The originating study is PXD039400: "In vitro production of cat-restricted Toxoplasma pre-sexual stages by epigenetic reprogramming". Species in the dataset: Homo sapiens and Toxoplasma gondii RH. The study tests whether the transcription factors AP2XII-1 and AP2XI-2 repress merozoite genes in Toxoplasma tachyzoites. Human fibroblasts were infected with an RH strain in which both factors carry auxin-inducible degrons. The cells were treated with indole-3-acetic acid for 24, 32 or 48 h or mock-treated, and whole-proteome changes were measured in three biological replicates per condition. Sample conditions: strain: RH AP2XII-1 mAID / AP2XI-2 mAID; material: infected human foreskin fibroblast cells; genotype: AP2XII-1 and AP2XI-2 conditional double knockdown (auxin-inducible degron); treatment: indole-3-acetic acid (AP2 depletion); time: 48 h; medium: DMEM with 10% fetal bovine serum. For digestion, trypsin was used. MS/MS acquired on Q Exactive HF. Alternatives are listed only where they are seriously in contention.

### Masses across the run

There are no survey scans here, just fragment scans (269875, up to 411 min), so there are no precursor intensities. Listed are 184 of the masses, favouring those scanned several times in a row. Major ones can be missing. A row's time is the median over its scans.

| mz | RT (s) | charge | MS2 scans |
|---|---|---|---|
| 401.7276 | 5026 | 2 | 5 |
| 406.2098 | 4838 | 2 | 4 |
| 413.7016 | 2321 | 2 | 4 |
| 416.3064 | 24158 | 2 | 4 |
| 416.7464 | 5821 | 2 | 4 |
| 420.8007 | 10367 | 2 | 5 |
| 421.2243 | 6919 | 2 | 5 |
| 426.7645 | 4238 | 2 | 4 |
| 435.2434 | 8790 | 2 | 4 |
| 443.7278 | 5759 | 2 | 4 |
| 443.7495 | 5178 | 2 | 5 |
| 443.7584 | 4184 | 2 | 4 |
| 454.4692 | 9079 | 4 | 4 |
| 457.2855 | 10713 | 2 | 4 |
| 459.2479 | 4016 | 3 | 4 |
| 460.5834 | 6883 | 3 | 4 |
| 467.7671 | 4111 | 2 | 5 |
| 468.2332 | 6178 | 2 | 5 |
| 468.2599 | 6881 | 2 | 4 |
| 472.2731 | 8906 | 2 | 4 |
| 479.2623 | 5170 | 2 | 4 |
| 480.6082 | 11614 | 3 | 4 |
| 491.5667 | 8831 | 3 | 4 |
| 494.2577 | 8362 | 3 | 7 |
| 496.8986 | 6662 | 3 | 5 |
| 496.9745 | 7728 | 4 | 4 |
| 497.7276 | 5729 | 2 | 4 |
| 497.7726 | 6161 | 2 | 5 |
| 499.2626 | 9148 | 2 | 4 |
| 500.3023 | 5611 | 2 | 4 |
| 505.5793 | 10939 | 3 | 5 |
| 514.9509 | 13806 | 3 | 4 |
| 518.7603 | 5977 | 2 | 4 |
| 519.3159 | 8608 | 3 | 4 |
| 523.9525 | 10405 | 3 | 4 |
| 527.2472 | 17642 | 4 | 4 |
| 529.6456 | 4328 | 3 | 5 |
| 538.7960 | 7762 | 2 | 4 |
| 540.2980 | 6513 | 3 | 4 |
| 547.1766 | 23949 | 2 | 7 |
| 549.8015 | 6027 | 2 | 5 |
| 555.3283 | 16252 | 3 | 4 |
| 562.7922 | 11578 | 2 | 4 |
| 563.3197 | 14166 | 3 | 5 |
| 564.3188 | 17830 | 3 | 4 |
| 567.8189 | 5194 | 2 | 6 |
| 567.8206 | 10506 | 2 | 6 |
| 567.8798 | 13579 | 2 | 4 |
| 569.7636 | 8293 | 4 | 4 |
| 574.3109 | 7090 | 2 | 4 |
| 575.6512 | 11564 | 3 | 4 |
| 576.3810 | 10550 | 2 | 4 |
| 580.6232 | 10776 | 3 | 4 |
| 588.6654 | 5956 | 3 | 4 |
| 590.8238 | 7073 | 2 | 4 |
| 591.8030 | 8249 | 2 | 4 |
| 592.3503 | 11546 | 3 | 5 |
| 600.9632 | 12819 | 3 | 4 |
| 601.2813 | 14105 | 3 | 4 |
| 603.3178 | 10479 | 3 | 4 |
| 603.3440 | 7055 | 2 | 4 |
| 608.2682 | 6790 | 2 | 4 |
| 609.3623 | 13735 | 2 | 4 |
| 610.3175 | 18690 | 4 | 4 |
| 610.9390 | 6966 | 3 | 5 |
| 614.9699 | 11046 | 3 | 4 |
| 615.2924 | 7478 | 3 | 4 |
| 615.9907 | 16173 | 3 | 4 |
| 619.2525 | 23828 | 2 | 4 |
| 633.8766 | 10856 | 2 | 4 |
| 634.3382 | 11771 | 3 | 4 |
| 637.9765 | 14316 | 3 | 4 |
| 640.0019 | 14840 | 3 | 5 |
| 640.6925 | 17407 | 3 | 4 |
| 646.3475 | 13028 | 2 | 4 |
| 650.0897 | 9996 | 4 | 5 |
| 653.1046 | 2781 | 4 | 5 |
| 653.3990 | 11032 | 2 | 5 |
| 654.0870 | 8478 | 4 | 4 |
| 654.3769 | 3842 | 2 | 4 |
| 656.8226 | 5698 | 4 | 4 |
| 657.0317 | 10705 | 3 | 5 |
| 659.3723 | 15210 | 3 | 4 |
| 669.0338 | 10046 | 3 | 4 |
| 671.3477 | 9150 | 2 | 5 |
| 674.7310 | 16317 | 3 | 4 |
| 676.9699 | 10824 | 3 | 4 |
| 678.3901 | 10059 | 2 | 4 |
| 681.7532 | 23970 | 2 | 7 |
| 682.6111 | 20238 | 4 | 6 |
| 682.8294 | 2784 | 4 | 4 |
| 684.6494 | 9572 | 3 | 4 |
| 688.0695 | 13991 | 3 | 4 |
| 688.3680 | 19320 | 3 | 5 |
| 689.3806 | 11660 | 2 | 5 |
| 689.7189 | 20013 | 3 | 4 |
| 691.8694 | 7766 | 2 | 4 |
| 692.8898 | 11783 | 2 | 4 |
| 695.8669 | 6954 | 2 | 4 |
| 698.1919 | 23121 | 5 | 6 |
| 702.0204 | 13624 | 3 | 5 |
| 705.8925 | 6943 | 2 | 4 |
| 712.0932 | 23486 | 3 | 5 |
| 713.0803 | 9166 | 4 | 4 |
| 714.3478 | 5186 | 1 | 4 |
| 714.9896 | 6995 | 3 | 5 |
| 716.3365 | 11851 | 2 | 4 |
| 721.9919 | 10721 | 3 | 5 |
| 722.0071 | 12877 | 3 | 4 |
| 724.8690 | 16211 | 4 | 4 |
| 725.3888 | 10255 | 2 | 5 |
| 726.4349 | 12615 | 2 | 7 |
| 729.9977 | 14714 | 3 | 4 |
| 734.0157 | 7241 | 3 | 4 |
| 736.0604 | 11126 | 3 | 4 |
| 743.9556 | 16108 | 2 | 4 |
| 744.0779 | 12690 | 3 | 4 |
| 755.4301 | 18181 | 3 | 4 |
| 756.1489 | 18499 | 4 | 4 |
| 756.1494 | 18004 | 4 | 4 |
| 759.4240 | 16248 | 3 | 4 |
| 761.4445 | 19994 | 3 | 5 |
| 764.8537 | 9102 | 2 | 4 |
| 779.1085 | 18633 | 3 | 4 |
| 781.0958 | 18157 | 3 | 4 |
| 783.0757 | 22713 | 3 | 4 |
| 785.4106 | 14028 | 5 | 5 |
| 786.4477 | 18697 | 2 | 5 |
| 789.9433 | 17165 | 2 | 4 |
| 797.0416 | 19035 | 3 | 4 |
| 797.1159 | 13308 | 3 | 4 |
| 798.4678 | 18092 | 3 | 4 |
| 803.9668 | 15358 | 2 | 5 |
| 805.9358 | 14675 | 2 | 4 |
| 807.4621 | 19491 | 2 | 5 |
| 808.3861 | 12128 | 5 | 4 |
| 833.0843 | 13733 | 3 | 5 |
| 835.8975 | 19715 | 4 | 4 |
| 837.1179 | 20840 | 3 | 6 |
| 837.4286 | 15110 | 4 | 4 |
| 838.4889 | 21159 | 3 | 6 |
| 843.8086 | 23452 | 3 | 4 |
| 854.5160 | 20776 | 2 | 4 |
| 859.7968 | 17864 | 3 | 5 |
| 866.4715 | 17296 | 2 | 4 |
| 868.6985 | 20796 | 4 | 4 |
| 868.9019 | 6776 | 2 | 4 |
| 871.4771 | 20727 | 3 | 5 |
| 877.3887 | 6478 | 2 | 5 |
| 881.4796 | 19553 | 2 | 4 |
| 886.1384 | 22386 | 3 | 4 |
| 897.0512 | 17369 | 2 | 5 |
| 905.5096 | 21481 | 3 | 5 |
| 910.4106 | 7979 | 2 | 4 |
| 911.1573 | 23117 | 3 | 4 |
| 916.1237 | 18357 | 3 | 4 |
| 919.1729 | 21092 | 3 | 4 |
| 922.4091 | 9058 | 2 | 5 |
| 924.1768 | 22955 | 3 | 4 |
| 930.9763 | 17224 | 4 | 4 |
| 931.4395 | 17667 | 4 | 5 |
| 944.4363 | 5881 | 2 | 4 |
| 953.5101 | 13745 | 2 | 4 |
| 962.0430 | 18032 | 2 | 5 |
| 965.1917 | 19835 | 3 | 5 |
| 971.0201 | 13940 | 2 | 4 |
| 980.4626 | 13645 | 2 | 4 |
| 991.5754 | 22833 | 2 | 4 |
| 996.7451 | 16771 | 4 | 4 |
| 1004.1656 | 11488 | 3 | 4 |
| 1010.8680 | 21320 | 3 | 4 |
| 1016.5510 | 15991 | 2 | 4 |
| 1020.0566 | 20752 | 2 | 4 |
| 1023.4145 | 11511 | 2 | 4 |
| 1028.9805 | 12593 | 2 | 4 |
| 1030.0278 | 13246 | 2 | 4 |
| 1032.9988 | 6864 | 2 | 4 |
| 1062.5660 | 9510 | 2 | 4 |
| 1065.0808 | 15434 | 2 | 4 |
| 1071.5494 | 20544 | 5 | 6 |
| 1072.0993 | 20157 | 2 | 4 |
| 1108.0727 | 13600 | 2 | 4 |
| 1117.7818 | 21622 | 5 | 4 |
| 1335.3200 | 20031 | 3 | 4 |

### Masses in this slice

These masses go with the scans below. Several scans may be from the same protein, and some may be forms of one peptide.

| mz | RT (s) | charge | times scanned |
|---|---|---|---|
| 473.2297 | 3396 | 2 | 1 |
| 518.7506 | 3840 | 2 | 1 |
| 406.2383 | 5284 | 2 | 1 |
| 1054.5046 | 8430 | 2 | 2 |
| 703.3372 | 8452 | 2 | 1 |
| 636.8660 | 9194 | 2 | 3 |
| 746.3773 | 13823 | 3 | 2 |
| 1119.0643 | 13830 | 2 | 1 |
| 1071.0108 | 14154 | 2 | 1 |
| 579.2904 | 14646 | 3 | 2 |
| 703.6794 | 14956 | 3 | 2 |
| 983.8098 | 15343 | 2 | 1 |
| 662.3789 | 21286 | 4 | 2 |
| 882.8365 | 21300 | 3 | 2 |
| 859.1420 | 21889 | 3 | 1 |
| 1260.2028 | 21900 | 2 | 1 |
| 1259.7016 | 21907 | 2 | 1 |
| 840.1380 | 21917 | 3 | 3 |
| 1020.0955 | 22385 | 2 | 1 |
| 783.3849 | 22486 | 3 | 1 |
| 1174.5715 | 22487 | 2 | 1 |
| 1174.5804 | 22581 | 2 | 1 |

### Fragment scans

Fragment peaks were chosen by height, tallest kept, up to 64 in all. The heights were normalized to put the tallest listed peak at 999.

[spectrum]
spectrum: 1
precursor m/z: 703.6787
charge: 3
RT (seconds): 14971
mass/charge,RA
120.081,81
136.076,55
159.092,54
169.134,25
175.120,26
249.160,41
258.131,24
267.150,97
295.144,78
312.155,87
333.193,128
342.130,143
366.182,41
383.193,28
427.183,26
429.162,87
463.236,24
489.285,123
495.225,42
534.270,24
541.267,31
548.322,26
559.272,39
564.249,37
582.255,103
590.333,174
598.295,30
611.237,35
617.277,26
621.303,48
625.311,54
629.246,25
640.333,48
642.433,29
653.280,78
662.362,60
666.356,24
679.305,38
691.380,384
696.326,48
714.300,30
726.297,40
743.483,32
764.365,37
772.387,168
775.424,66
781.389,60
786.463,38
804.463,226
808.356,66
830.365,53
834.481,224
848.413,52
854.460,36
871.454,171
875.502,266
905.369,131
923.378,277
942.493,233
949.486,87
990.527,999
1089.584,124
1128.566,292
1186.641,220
Peptide matches:
#1 FFAESPEDPVDALTTGVWK - 99%
Marked peaks: 990.527 y(9) | 691.380 y(6) | 923.378 b(8) | 875.502 y(8) | 804.463 y(7) | 1186.641 y(11) | 590.333 y(5) | 342.130 internal PED | 905.369 b(8)-18 | 333.193 y(2) | 1089.584 y(10) | 489.285 y(4) | 582.255 b(5) | 267.150 a(2) | 312.155 internal DPV | 429.162 internal SPED | 120.081 imm. F | 295.144 b(2) | 653.280 internal PEDPVD | 808.356 b(7) | 159.092 imm. W | 495.225 b(4) | 366.182 b(3) | 679.305 b(6) | 564.249 b(5)-18 | 383.193 internal PVDA | 427.183 internal DPVD

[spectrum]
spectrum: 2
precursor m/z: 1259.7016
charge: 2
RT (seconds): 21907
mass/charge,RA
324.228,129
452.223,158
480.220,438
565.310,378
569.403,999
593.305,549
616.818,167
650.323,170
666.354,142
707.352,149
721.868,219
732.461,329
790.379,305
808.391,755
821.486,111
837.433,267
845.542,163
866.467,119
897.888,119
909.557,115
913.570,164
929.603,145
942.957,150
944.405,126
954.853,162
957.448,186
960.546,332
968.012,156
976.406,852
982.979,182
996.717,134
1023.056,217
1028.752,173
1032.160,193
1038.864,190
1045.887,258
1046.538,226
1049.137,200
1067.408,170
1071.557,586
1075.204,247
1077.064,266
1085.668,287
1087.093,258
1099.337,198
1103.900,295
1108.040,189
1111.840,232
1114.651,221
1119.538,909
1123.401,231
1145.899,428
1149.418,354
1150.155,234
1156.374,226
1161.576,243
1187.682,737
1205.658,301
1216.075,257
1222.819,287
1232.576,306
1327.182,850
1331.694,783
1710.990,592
Peptide matches:
#1 GVGEHIGGTPVDLVLNDLYPLIVK - 90%
Marked peaks: 569.403 y(5) | 1119.538 b(12) | 1331.694 b(14) | 808.391 b(9) | 1187.682 y(10) | 1710.990 y(15) | 1071.557 b(21)-18^2+ | 593.305 b(6) | 480.220 b(5) | 565.310 a(6) | 732.461 y(6) | 790.379 b(9)-18 | 837.433 b(17)^2+ | 650.323 b(7) | 616.818 b(13)^2+ | 845.542 y(7) | 452.223 a(5) | 707.352 b(8) | 666.354 b(14)^2+ | 324.228 internal PLI

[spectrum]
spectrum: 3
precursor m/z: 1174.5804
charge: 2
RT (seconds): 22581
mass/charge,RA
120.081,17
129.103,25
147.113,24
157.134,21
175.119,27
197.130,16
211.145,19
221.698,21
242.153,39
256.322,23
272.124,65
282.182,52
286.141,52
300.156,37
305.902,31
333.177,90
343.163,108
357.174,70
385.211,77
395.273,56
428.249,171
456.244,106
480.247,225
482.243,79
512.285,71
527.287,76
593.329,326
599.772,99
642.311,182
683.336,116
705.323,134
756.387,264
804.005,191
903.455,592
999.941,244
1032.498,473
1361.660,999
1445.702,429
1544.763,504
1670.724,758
Peptide matches:
#1 LADGVADVVM[Oxidation]SELEFYLFGEK - 99%
Marked peaks: 1361.660 y(11) | 903.455 y(7) | 1032.498 y(8) | 1445.702 b(14) | 593.329 y(5) | 756.387 y(6) | 480.247 y(4) | 642.311 b(7) | 428.249 a(5) | 343.163 internal ADGV | 456.244 b(5) | 333.177 y(3) | 385.211 internal VADV | 527.287 b(6) | 357.174 b(4) | 272.124 internal DGV | 286.141 internal VAD | 300.156 b(3) | 129.103 y(1)-18 | 147.113 y(1) | 157.134 a(2) | 120.081 imm. F

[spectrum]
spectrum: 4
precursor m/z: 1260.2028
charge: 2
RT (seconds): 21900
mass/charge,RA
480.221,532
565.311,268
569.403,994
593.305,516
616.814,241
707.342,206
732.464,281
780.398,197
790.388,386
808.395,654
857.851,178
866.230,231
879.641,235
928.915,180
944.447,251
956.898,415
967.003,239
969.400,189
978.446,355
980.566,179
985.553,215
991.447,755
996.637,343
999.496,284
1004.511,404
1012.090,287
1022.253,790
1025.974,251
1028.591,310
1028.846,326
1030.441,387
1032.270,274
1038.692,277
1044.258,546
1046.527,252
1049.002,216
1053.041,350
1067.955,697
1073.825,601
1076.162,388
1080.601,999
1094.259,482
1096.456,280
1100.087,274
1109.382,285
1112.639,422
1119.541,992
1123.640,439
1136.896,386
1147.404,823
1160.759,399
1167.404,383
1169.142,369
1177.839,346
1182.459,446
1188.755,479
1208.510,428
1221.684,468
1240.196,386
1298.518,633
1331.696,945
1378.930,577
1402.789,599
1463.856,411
Peptide matches:
#1 GVGEHIGGTPVDLVLNDLYPLIVK at M+1 - 85%
Marked peaks: 569.403 y(5) | 1119.541 b(12) | 1331.696 b(14) | 808.395 b(9) | 480.221 b(5) | 593.305 b(6) | 1004.511 b(11) | 790.388 b(9)-18 | 732.464 y(6) | 565.311 a(6) | 616.814 b(13)^2+ | 707.342 b(8) | 780.398 a(9)

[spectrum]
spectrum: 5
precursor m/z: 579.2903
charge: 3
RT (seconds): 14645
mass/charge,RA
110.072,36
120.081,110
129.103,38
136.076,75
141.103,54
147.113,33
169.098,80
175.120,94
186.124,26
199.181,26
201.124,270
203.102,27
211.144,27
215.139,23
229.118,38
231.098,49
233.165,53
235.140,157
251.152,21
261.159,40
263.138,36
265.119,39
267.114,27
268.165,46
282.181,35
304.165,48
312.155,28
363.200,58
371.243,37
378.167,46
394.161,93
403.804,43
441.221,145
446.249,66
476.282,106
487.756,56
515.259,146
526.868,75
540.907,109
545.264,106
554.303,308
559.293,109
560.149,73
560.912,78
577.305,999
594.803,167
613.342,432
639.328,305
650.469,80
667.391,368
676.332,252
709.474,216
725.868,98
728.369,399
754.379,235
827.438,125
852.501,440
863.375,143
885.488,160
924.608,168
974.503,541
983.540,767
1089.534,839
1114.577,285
Peptide matches: no reliable match
Part of the spectrum fits: LPAVYVDFVDHITSR [z=3] - 175.120 y(1) | 211.144 b(2) | 282.181 b(3) | 363.200 y(3) | 476.282 y(4) | 613.342 y(5) | 728.369 y(6) | 827.438 y(7) | 974.503 y(8) | 1089.534 y(9)

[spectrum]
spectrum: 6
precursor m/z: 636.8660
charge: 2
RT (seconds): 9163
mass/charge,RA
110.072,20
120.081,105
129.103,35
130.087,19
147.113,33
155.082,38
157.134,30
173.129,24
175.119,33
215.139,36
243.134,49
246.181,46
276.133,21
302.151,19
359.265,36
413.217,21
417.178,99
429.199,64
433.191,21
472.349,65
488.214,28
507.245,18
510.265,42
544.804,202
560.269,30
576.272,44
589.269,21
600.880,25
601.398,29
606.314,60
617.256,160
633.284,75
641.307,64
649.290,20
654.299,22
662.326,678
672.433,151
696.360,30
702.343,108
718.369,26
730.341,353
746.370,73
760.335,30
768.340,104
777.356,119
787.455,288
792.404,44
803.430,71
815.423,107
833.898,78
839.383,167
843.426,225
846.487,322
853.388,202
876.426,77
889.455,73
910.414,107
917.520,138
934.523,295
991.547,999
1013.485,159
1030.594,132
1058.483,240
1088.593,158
Peptide matches:
#1 LAPGFDAELIVK - 99%
Marked peaks: 991.547 y(9) | 934.523 y(8) | 787.455 y(7) | 544.804 y(10)^2+ | 617.256 internal PGFDAE | 1088.593 y(10) | 672.433 y(6) | 120.081 imm. F | 417.178 internal PGFD | 472.349 y(4) | 429.199 internal DAEL | 246.181 y(2) | 359.265 y(3) | 129.103 y(1)-18 | 147.113 y(1) | 157.134 a(2) | 601.398 y(5) | 488.214 internal PGFDA | 130.087 y(1)-17 | 302.151 internal PGF
Probably mixed in: IAMGVETPNGLNC[Carbamidomethyl]EFLTVDHKPDMPHEK [z=5] - 413.217 y(3) | 510.265 y(4) | 641.307 y(5) | 853.388 y(7)

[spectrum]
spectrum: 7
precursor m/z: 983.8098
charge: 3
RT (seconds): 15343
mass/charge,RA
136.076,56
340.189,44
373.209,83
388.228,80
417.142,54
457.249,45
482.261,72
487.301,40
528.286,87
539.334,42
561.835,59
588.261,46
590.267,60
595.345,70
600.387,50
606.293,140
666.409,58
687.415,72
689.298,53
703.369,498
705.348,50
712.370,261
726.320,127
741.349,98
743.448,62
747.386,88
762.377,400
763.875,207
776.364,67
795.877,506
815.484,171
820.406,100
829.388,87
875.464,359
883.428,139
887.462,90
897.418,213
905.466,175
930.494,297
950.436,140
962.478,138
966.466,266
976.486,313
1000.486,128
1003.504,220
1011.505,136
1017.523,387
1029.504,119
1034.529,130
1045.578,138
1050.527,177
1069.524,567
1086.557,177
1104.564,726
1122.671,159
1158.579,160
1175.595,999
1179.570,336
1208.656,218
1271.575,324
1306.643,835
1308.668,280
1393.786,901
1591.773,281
Peptide matches:
#1 TFDTYIGQGYVIPGM[Oxidation]DEGLLGVC[Carbamidomethyl]IGEK at M+1 - 80%
#2 TFDTYIGQGYVIP[Oxidation]GMDEGLLGVC[Carbamidomethyl]IGEK at M+1 - 10%
Marked peaks, taking the likeliest candidate: 795.877 y(15)^2+ | 762.377 y(7) | 875.464 y(8) | 1003.504 y(19)-17^2+ | 763.875 y(15)-64^2+ | 606.293 y(5) | 1045.578 y(10) | 741.349 b(6) | 136.076 imm. Y | 705.348 y(6)

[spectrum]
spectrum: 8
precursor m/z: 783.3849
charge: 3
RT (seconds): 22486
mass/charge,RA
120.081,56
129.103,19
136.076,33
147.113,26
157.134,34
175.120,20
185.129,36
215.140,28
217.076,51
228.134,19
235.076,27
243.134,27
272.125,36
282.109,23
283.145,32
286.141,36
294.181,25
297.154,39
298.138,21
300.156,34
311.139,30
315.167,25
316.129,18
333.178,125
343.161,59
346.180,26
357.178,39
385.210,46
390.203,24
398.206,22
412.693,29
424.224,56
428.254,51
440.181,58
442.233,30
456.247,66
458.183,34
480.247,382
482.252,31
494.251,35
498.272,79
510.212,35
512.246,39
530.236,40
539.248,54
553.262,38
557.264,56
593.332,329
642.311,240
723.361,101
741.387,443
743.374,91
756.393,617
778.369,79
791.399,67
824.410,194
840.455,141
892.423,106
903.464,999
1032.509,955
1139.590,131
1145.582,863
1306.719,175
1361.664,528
Same neutral mass as scan 3, in a different charge state, but 2 min earlier. The peaks in common include that scan's y(1), y(3), y(4), y(5), y(6), y(7), y(8) and y(11).
Peptide matches:
#1 LADGVADVVM[Oxidation]SELEFYLFGEK - 99%
Marked peaks: 903.464 y(7) | 1032.509 y(8) | 1145.582 y(9) | 756.393 y(6) | 1361.664 y(11) | 741.387 b(8) | 480.247 y(4) | 593.332 y(5) | 642.311 b(7) | 840.455 b(9) | 333.178 y(3) | 723.361 b(8)-18 | 456.247 b(5) | 343.161 internal ADGV | 440.181 internal EFY | 424.224 internal FYL | 120.081 imm. F | 428.254 a(5) | 385.210 internal VADV | 357.178 b(4) | 286.141 internal VAD | 185.129 b(2) | 272.125 internal DGV | 300.156 b(3) | 157.134 a(2) | 136.076 imm. Y | 283.145 internal FY-28 | 311.139 internal FY | 215.140 internal EL-28 | 235.076 internal M[Oxidation]S | 243.134 internal EL | 147.113 y(1) | 346.180 internal VVM[Oxidation] | 315.167 y(3)-18 | 390.203 internal LEF | 228.134 internal GVA | 129.103 y(1)-18

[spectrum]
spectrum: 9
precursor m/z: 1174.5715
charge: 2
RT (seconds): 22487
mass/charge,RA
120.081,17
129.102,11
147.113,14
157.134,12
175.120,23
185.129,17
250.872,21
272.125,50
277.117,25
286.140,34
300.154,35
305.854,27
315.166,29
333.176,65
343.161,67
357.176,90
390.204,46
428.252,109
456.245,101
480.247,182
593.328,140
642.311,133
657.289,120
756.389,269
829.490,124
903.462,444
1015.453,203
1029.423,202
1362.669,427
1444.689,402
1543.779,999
The same neutral mass as scan 8, at another charge and at about the same time. Recurring here: that scan's b(5), b(7), y(1), y(3), y(4), y(5), y(6) and y(7).
Peptide matches:
#1 LADGVADVVM[Oxidation]SELEFYLFGEK - 99%
Marked peaks: 903.462 y(7) | 1444.689 y(12)-64 | 756.389 y(6) | 480.247 y(4) | 593.328 y(5) | 642.311 b(7) | 428.252 a(5) | 456.245 b(5) | 357.176 b(4) | 343.161 internal ADGV | 333.176 y(3) | 272.125 internal DGV | 390.204 internal LEF | 300.154 b(3) | 286.140 internal VAD | 315.166 y(3)-18 | 120.081 imm. F | 185.129 b(2) | 147.113 y(1) | 157.134 a(2) | 129.102 y(1)-18

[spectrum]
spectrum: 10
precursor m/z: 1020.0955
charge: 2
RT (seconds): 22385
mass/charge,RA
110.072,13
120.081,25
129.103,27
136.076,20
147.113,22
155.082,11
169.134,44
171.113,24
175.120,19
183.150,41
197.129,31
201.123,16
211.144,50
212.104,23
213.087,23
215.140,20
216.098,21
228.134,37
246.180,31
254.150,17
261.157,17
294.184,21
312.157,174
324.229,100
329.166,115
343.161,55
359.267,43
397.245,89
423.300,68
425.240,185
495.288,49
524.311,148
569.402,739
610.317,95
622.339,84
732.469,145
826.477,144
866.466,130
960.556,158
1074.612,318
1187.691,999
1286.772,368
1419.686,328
Compared with scan 2, this peptide measures about 479.21 Da lighter. Shared peaks include scan 2's y(5), y(6) and y(10). Shifted by that mass: scan 2's b(7) to 171.113 (b(2) here), b(8) to 228.134 (b(3) here).
Peptide matches:
#1 IGGTPVDLVLNDLYPLIVK - 99%
Marked peaks: 1187.691 y(10) | 569.402 y(5) | 1286.772 y(11) | 1074.612 y(9) | 425.240 internal PVDL | 312.157 internal PVD | 524.311 internal PVDLV | 732.469 y(6) | 324.229 internal PLI | 423.300 internal PLIV | 343.161 internal LND | 211.144 internal PL | 169.134 internal PV-28 | 359.267 y(3) | 183.150 internal PL-28 | 228.134 b(3) | 246.180 y(2) | 197.129 internal PV | 129.103 y(1)-18 | 171.113 b(2) | 147.113 y(1) | 216.098 internal GGT | 136.076 imm. Y

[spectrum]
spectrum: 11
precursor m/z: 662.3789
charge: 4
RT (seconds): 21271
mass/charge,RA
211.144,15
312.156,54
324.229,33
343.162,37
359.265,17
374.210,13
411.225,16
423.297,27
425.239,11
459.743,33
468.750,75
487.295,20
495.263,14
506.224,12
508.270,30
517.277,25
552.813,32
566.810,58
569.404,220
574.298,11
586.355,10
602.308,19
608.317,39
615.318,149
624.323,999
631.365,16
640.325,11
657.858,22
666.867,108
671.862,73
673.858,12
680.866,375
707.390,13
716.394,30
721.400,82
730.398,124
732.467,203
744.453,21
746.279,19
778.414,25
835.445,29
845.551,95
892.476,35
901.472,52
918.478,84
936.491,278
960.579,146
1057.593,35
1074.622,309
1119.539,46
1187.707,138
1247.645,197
Relative to scan 2, the neutral mass is about 128.10 Da heavier. Shared peaks include scan 2's y(5), y(6), y(7) and y(10). Shifted by that mass: that scan's b(5) to 608.317 (b(6) here), b(6) to 721.400 (b(7) here), b(8) to 835.445 (b(9) here), b(9) to 936.491 (b(10) here), b(12) to 1247.645 (b(13) here).
Peptide matches:
#1 KGVGEHIGGTPVDLVLNDLYPLIVK - 99%
Marked peaks: 624.323 b(13)^2+ | 680.866 b(14)^2+ | 1074.622 y(9) | 936.491 b(10) | 569.404 y(5) | 732.467 y(6) | 1247.645 b(13) | 615.318 b(13)-18^2+ | 960.579 y(8) | 1187.707 y(10) | 730.398 b(15)^2+ | 845.551 y(7) | 918.478 b(10)-18 | 721.400 b(7) | 468.750 b(10)^2+ | 671.862 b(14)-18^2+ | 566.810 b(12)^2+ | 312.156 internal PVD | 901.472 b(18)^2+ | 608.317 b(6) | 343.162 internal LND | 1057.593 y(9)-17 | 892.476 b(18)-18^2+ | 459.743 b(10)-18^2+ | 324.229 internal PLI | 508.270 b(11)-18^2+ | 835.445 b(9) | 423.297 internal PLIV | 517.277 b(11)^2+ | 487.295 internal LYPL | 359.265 y(3) | 211.144 internal PL | 374.210 internal LYP | 506.224 internal NDLY | 425.239 internal PVDL

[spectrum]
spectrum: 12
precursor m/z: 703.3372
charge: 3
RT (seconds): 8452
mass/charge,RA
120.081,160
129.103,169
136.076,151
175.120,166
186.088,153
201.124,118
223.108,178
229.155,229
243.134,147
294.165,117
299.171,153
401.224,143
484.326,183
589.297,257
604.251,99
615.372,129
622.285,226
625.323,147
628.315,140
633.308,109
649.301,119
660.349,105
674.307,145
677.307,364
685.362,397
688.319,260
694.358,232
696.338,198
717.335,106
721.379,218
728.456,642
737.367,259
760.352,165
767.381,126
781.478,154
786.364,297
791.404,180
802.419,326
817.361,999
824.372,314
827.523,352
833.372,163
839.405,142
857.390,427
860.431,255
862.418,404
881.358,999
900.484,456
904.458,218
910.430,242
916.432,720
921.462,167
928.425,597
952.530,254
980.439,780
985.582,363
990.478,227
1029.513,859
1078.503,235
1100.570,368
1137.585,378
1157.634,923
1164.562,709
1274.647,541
Peptide matches:
#1 GQLITGMDQALVGM[Oxidation]C[Carbamidomethyl]VNER - 90%
Marked peaks: 817.361 y(7)-64 | 881.358 y(7) | 1029.513 y(9)-64 | 980.439 y(8) | 916.432 y(8)-64 | 1164.562 y(10) | 677.307 y(5) | 175.120 y(1) | 186.088 b(2) | 299.171 b(3)

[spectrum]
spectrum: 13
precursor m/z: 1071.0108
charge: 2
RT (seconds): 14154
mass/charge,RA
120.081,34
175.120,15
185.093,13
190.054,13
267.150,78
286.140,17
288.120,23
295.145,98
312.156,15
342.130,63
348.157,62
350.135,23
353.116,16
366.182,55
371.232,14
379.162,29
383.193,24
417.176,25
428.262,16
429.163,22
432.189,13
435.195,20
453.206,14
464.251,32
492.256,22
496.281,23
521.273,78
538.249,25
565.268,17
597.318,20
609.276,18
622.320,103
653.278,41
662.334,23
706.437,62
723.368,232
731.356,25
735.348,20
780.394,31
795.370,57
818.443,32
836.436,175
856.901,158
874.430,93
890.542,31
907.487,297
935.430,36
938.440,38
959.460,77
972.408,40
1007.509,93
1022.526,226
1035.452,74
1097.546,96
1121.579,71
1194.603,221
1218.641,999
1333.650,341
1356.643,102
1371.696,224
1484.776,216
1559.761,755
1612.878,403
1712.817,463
Relative to scan 1, this peptide measures about 31.99 Da heavier. The peaks in common include scan 1's b(2) and b(3). Shifted by that mass: scan 1's y(4) to 521.273, y(5) to 622.320, y(6) to 723.368, y(8) to 907.487, y(9) to 1022.526.
Peptide matches:
#1 FFAESPEDPVDALTTGVW[Dioxidation]K - 90%
Marked peaks: 1218.641 y(11) | 1559.761 y(14) | 907.487 y(8) | 723.368 y(6) | 1022.526 y(9) | 622.320 y(5) | 295.145 b(2) | 521.273 y(4) | 267.150 a(2) | 1121.579 y(10) | 342.130 internal PED | 348.157 y(2)-17 | 366.182 b(3) | 653.278 internal PEDPVD | 120.081 imm. F | 464.251 y(3) | 818.443 y(7)-18 | 538.249 internal PEDPV | 383.193 internal PVDA | 496.281 internal PVDAL | 288.120 internal AES | 429.163 internal SPED | 286.140 internal VDA | 312.156 internal DPV | 185.093 internal SP

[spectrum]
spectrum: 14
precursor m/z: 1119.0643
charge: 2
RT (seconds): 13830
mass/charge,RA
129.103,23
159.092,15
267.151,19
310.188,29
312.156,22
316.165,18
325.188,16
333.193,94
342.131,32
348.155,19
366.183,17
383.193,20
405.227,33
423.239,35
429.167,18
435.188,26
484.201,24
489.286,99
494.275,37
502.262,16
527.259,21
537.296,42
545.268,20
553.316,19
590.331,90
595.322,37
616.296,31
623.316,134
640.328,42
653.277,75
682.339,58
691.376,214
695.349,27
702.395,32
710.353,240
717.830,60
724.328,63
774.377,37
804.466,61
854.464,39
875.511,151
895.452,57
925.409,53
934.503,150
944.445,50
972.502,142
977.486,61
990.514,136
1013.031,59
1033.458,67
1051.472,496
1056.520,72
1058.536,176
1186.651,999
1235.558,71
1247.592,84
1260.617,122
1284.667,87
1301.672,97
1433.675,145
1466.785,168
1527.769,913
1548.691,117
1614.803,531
Relative to scan 1, the neutral mass is about 128.10 Da heavier. The peaks in common include scan 1's y(2), y(4), y(5), y(6), y(7), y(8), y(9) and y(11). Moved by the same mass: scan 1's b(2) to 423.239 (b(3) here), b(3) to 494.275 (b(4) here), b(4) to 623.316 (b(5) here), b(5) to 710.353 (b(6) here), b(8) to 1051.472 (b(9) here).
Peptide matches:
#1 KFFAESPEDPVDALTTGVWK - 99%
Marked peaks: 1186.651 y(11) | 1527.769 y(14) | 1614.803 y(15) | 1051.472 b(9) | 710.353 b(6) | 691.376 y(6) | 875.511 y(8) | 1433.675 b(13) | 972.502 y(9)-18 | 990.514 y(9) | 623.316 b(5) | 489.286 y(4) | 1301.672 y(12) | 333.193 y(2) | 590.331 y(5) | 1284.667 y(12)-17 | 1247.592 b(11) | 653.277 internal PEDPVD | 1033.458 b(9)-18 | 804.466 y(7) | 944.445 b(18)-17^2+ | 494.275 b(4) | 595.322 a(5) | 423.239 b(3) | 405.227 b(3)-18 | 342.131 internal PED | 435.188 internal FAES | 129.103 y(1)-18 | 312.156 internal DPV | 383.193 internal PVDA | 348.155 internal FAE | 316.165 y(2)-17 | 366.183 internal FFA | 159.092 imm. W

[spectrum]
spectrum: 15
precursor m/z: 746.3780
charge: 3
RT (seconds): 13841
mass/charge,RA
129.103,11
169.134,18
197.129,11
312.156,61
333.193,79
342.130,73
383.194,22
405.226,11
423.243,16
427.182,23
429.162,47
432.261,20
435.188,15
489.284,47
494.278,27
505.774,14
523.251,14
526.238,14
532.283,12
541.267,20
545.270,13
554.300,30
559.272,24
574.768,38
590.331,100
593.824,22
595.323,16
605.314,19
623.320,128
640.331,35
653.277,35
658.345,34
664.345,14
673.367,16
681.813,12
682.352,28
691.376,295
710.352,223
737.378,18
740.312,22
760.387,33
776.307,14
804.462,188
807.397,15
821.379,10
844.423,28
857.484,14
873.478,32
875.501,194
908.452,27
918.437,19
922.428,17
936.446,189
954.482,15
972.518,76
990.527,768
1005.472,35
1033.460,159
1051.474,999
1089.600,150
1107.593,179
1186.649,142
The same neutral mass as scan 14, at another charge and at about the same time. The peaks in common include that scan's y(2), y(4), y(5), y(6), y(7), y(8), y(9) and y(11).
Peptide matches:
#1 KFFAESPEDPVDALTTGVWK - 99%
Marked peaks: 1051.474 b(9) | 990.527 y(9) | 691.376 y(6) | 710.352 b(6) | 875.501 y(8) | 936.446 b(8) | 804.462 y(7) | 1033.460 b(9)-18 | 1089.600 y(10) | 1186.649 y(11) | 623.320 b(5) | 590.331 y(5) | 333.193 y(2) | 972.518 y(9)-18 | 342.130 internal PED | 312.156 internal DPV | 429.162 internal SPED | 489.284 y(4) | 574.768 b(10)^2+ | 653.277 internal PEDPVD | 494.278 b(4) | 908.452 a(8) | 427.182 internal DPVD | 383.194 internal PVDA | 593.824 y(11)^2+ | 432.261 y(3) | 918.437 b(8)-18 | 605.314 b(5)-18 | 169.134 internal PV-28 | 595.323 a(5) | 423.243 b(3) | 673.367 y(6)-18 | 807.397 b(7) | 435.188 internal FAES | 526.238 b(9)^2+ | 857.484 y(8)-18 | 681.813 b(12)^2+ | 197.129 internal PV | 405.226 b(3)-18 | 129.103 y(1)-18

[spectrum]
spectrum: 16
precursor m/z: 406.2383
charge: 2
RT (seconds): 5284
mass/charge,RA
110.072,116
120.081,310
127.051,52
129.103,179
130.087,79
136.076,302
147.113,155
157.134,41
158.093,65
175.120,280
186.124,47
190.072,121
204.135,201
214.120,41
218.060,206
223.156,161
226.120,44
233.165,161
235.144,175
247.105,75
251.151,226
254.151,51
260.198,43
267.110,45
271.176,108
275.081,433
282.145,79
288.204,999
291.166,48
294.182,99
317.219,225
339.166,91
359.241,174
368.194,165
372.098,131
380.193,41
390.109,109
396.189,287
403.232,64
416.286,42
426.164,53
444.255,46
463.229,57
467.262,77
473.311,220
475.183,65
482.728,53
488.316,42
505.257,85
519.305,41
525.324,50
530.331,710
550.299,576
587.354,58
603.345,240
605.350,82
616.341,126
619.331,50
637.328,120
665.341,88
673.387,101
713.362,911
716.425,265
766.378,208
Peptide matches:
#1 [Gln->pyro-Glu]-QGLGGVLGK - 99%
Marked peaks: 530.331 y(6) | 396.189 b(5) | 317.219 y(3) | 473.311 y(5) | 204.135 y(2) | 129.103 y(1)-18 | 368.194 a(5) | 147.113 y(1) | 339.166 b(4) | 282.145 b(3) | 130.087 y(1)-17 | 254.151 a(3) | 186.124 y(2)-18 | 416.286 y(4) | 214.120 internal GGV

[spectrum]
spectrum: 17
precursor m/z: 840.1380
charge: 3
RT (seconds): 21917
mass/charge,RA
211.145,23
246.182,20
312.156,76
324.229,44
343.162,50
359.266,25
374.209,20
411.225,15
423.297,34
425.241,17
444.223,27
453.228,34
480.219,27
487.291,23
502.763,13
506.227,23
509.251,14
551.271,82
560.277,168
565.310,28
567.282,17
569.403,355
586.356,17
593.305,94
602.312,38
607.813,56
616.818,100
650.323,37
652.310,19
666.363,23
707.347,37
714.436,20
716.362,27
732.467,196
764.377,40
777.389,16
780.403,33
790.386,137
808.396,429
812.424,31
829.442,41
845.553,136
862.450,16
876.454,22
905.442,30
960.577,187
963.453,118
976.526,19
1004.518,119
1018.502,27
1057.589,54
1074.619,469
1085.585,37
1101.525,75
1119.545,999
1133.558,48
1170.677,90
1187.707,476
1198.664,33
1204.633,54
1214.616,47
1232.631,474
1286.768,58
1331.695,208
Same neutral mass as scan 2, at another charge and at about the same time. Shared peaks include scan 2's b(9), b(12), b(13)^2+, b(14), y(5), y(6), y(7) and y(10).
Peptide matches:
#1 GVGEHIGGTPVDLVLNDLYPLIVK - 99%
Marked peaks: 1119.545 b(12) | 1187.707 y(10) | 1232.631 b(13) | 1074.619 y(9) | 808.396 b(9) | 569.403 y(5) | 1331.695 b(14) | 732.467 y(6) | 960.577 y(8) | 560.277 b(12)^2+ | 790.386 b(9)-18 | 845.553 y(7) | 1004.518 b(11) | 616.818 b(13)^2+ | 593.305 b(6) | 1170.677 y(10)-17 | 551.271 b(12)-18^2+ | 312.156 internal PVD | 1101.525 b(12)-18 | 1286.768 y(11) | 607.813 b(13)-18^2+ | 1057.589 y(9)-17 | 1204.633 a(13) | 343.162 b(4) | 1214.616 b(13)-18 | 324.229 internal PLI | 650.323 b(7) | 707.347 b(8) | 423.297 internal PLIV | 453.228 b(10)^2+ | 780.403 a(9) | 905.442 b(10) | 565.310 a(6) | 444.223 b(10)-18^2+ | 480.219 b(5) | 359.266 y(3) | 487.291 internal LYPL | 211.145 internal PL | 506.227 internal NDLY | 246.182 y(2) | 374.209 internal LYP | 976.526 a(11) | 425.241 internal PVDL | 502.763 b(11)^2+

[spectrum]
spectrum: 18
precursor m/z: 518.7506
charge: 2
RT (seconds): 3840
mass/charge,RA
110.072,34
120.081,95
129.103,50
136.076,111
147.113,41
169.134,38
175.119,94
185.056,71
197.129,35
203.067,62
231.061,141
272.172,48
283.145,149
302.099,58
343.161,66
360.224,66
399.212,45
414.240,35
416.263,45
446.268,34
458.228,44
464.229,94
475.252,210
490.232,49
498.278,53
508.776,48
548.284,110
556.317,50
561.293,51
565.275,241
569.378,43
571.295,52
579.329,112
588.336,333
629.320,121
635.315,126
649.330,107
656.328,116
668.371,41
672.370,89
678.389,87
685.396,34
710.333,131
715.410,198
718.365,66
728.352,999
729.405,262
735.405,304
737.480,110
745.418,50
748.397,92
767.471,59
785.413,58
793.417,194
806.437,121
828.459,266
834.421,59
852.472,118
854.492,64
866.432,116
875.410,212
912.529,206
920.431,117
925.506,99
Peptide matches:
#1 DDAFIDNVK - 99%
Marked peaks: 588.336 y(5) | 735.405 y(6) | 475.252 y(4) | 231.061 b(2) | 806.437 y(7) | 120.081 imm. F | 343.161 internal IDN | 360.224 y(3) | 203.067 a(2) | 302.099 b(3) | 129.103 y(1)-18 | 490.232 internal FIDN | 458.228 y(4)-17 | 147.113 y(1)

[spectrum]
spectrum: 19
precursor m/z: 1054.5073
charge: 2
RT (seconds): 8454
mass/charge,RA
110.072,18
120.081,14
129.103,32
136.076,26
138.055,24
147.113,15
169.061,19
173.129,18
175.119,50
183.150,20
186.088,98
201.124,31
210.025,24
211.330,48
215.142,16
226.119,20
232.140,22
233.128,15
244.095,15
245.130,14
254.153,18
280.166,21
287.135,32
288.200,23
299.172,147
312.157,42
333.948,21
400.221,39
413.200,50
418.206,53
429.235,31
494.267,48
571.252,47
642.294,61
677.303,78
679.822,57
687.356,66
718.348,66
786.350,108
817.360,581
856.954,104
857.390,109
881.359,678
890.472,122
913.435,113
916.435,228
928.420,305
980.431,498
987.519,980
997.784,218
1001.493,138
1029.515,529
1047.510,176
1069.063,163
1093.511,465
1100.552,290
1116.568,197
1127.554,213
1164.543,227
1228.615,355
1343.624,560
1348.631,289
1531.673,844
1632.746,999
Same neutral mass as scan 12, at another charge and at about the same time. Shared peaks include that scan's b(2), b(3), y(1), y(5), y(7), y(8) and y(10).
Peptide matches:
#1 GQLITGMDQALVGM[Oxidation]C[Carbamidomethyl]VNER - 99%
Marked peaks: 1632.746 y(15)-64 | 881.359 y(7) | 817.360 y(7)-64 | 1029.515 y(9)-64 | 980.431 y(8) | 1093.511 y(9) | 1228.615 y(11)-64 | 1100.552 y(10)-64 | 916.435 y(8)-64 | 1164.543 y(10) | 299.172 b(3) | 186.088 b(2) | 677.303 y(5) | 418.206 y(3) | 175.119 y(1) | 287.135 y(2)-17 | 169.061 b(2)-17

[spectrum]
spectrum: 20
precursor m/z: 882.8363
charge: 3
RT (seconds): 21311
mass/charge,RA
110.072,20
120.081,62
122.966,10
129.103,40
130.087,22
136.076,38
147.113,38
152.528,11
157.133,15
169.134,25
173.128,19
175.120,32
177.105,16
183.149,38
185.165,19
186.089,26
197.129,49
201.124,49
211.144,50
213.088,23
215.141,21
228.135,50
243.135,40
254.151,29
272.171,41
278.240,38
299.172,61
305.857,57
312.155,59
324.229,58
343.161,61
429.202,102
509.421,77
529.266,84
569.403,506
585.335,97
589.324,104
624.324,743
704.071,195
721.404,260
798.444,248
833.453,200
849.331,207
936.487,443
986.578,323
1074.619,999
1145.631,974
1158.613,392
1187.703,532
The same neutral mass as scan 11, at another charge. Shared peaks include scan 11's b(7), b(10), b(13)^2+, y(5), y(9) and y(10).
Peptide matches:
#1 KGVGEHIGGTPVDLVLNDLYPLIVK - 90%
Marked peaks: 1074.619 y(9) | 624.324 b(13)^2+ | 1187.703 y(10) | 569.403 y(5) | 936.487 b(10) | 721.404 b(7) | 343.161 internal LND | 312.155 internal PVD | 324.229 internal PLI | 211.144 internal PL | 228.135 internal LN | 197.129 internal PV | 129.103 y(1)-18 | 147.113 y(1) | 136.076 imm. Y | 183.149 internal PL-28 | 169.134 internal PV-28 | 130.087 y(1)-17 | 110.072 imm. H

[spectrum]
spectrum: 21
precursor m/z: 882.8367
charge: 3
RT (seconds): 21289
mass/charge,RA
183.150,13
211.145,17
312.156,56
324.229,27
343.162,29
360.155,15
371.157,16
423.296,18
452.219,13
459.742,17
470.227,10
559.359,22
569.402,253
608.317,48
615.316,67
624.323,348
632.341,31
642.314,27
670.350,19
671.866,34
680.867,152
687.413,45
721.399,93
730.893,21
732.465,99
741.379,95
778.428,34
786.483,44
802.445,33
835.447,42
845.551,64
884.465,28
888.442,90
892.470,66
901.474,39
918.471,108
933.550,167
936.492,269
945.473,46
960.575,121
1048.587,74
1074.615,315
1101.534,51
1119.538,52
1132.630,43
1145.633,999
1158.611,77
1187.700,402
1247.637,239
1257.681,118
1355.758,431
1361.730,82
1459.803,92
The same precursor as scan 20 and at about the same time. The peaks in common include scan 20's b(7), b(10), b(13)^2+, y(5), y(9) and y(10).
Peptide matches:
#1 KGVGEHIGGTPVDLVLNDLYPLIVK - 99%
Marked peaks: 1187.700 y(10) | 624.323 b(13)^2+ | 1074.615 y(9) | 936.492 b(10) | 569.402 y(5) | 1247.637 b(13) | 680.867 b(14)^2+ | 960.575 y(8) | 918.471 b(10)-18 | 732.465 y(6) | 721.399 b(7) | 1459.803 b(15) | 615.316 b(13)-18^2+ | 892.470 b(18)-18^2+ | 845.551 y(7) | 312.156 internal PVD | 608.317 b(6) | 835.447 b(9) | 901.474 b(18)^2+ | 671.866 b(14)-18^2+ | 778.428 b(8) | 343.162 internal LND | 324.229 internal PLI | 423.296 internal PLIV | 459.742 b(10)-18^2+ | 211.145 internal PL | 183.150 internal PL-28
Probably mixed in: VPGTDSLAFGSC[Carbamidomethyl]TPLPDFVQTLIGR [z=3] - 470.227 b(5) | 559.359 y(5) | 687.413 y(6) | 741.379 b(8) | 786.483 y(7) | 888.442 b(9) | 933.550 y(8) | 945.473 b(10) | 1048.587 y(9) | 1145.633 y(10)

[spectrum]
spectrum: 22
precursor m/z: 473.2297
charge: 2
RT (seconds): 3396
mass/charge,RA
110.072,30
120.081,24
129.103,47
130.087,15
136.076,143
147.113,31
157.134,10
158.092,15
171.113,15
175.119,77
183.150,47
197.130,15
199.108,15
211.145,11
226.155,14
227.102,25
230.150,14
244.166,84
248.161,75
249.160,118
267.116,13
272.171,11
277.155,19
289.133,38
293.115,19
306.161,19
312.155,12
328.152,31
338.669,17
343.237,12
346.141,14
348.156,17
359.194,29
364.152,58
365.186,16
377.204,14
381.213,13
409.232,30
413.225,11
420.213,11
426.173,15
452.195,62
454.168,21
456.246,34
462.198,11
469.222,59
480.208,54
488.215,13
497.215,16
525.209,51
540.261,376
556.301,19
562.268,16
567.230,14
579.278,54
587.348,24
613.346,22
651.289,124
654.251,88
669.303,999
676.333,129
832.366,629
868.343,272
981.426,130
Peptide matches:
#1 LYEAYMR - 99%
Marked peaks: 669.303 y(5) | 832.366 y(6) | 540.261 y(4) | 136.076 imm. Y | 651.289 y(5)-18 | 249.160 a(2) | 175.119 y(1) | 452.195 y(3)-17 | 469.222 y(3) | 364.152 internal YEA | 289.133 y(2)-17 | 306.161 y(2) | 277.155 b(2) | 293.115 internal YE | 158.092 y(1)-17 | 346.141 internal YEA-18

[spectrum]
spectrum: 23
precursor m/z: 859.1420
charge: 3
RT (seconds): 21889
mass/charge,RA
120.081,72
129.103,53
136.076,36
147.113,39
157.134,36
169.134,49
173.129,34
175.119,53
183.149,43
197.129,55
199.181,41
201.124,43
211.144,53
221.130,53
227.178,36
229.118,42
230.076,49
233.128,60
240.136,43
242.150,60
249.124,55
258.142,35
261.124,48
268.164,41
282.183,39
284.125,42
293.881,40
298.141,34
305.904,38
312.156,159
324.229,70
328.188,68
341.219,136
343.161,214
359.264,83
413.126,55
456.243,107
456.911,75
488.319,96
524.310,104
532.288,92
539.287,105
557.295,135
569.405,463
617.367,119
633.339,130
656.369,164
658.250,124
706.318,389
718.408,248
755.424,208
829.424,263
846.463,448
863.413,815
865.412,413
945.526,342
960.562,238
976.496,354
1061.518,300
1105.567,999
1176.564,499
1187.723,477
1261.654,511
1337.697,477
Peptide matches:
#1 GVGEH[Carbamidomethyl]IGGTPVDLVLNDLYPLIVK - 35%
Marked peaks: 1176.564 b(12) | 1187.723 y(10) | 569.405 y(5) | 865.412 b(9) | 1061.518 b(11) | 960.562 y(8) | 343.161 b(4) | 312.156 internal PVD | 456.243 internal LNDL | 524.310 internal PVDLV | 359.264 y(3) | 324.229 internal PLI | 328.188 internal VDL | 129.103 a(2) | 147.113 y(1) | 136.076 imm. Y

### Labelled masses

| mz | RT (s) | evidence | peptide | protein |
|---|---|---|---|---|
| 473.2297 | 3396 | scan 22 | LYEAYMR | Dense granule protein DG32 (B9Q183) |
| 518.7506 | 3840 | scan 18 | DDAFIDNVK | Dense granule protein DG32 (B9Q183) |
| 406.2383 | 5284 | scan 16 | [Gln->pyro-Glu]-QGLGGVLGK | Dense granule protein DG32 (B9Q183) |
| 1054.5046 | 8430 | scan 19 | GQLITGMDQALVGM[Oxidation]C[Carbamidomethyl]VNER | FKBP9 |
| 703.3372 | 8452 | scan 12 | GQLITGMDQALVGM[Oxidation]C[Carbamidomethyl]VNER | FKBP9 |
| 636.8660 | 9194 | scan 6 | LAPGFDAELIVK | FKBP9 (or a close relative) |
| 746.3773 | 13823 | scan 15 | KFFAESPEDPVDALTTGVWK | Dense granule protein DG32 (B9Q183) |
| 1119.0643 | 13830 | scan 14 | KFFAESPEDPVDALTTGVWK | Dense granule protein DG32 (B9Q183) |
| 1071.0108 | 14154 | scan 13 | FFAESPEDPVDALTTGVW[Dioxidation]K | Dense granule protein DG32 (B9Q183) |
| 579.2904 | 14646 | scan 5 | not assigned | - |
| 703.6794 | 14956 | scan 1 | FFAESPEDPVDALTTGVWK | Dense granule protein DG32 (B9Q183) |
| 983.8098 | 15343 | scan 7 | TFDTYIGQGYVIPGM[Oxidation]DEGLLGVC[Carbamidomethyl]IGEK at M+1 (site uncertain) | FKBP9 |
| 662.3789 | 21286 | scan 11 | KGVGEHIGGTPVDLVLNDLYPLIVK | Dense granule protein DG32 (B9Q183) |
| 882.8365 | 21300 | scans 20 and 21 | KGVGEHIGGTPVDLVLNDLYPLIVK | Dense granule protein DG32 (B9Q183) |
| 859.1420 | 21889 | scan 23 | GVGEH[Carbamidomethyl]IGGTPVDLVLNDLYPLIVK (only a guess) | Dense granule protein DG32 (B9Q183), if the peptide is right |
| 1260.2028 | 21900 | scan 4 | GVGEHIGGTPVDLVLNDLYPLIVK at M+1 | Dense granule protein DG32 (B9Q183) |
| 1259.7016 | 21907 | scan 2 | GVGEHIGGTPVDLVLNDLYPLIVK | Dense granule protein DG32 (B9Q183) |
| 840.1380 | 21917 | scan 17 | GVGEHIGGTPVDLVLNDLYPLIVK | Dense granule protein DG32 (B9Q183) |
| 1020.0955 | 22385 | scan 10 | IGGTPVDLVLNDLYPLIVK | Dense granule protein DG32 (B9Q183) |
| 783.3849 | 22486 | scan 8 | LADGVADVVM[Oxidation]SELEFYLFGEK | Dense granule protein DG32 (B9Q183) |
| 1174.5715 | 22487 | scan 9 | LADGVADVVM[Oxidation]SELEFYLFGEK | Dense granule protein DG32 (B9Q183) |
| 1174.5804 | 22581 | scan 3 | LADGVADVVM[Oxidation]SELEFYLFGEK | Dense granule protein DG32 (B9Q183) |

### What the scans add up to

- Scans 1, 2, 3, 4, 8, 9, 10, 11, 13, 14, 15, 16, 17, 18, 20, 21 and 22: 9 peptides of Dense granule protein DG32 (BN1205_054660, B9Q183, Toxoplasma gondii). These scans cover residues 31-73, 86-106 and 119-145 of its 219 residues. Scan 23 may belong here too.
- Scans 6, 7, 12 and 19: 3 peptides of Peptidyl-prolyl cis-trans isomerase FKBP9 (FKBP9, O95302, Homo sapiens). These scans cover residues 88-106, 304-330 and 528-539 of its 570 residues. 1 of the peptides could also come from a close relative.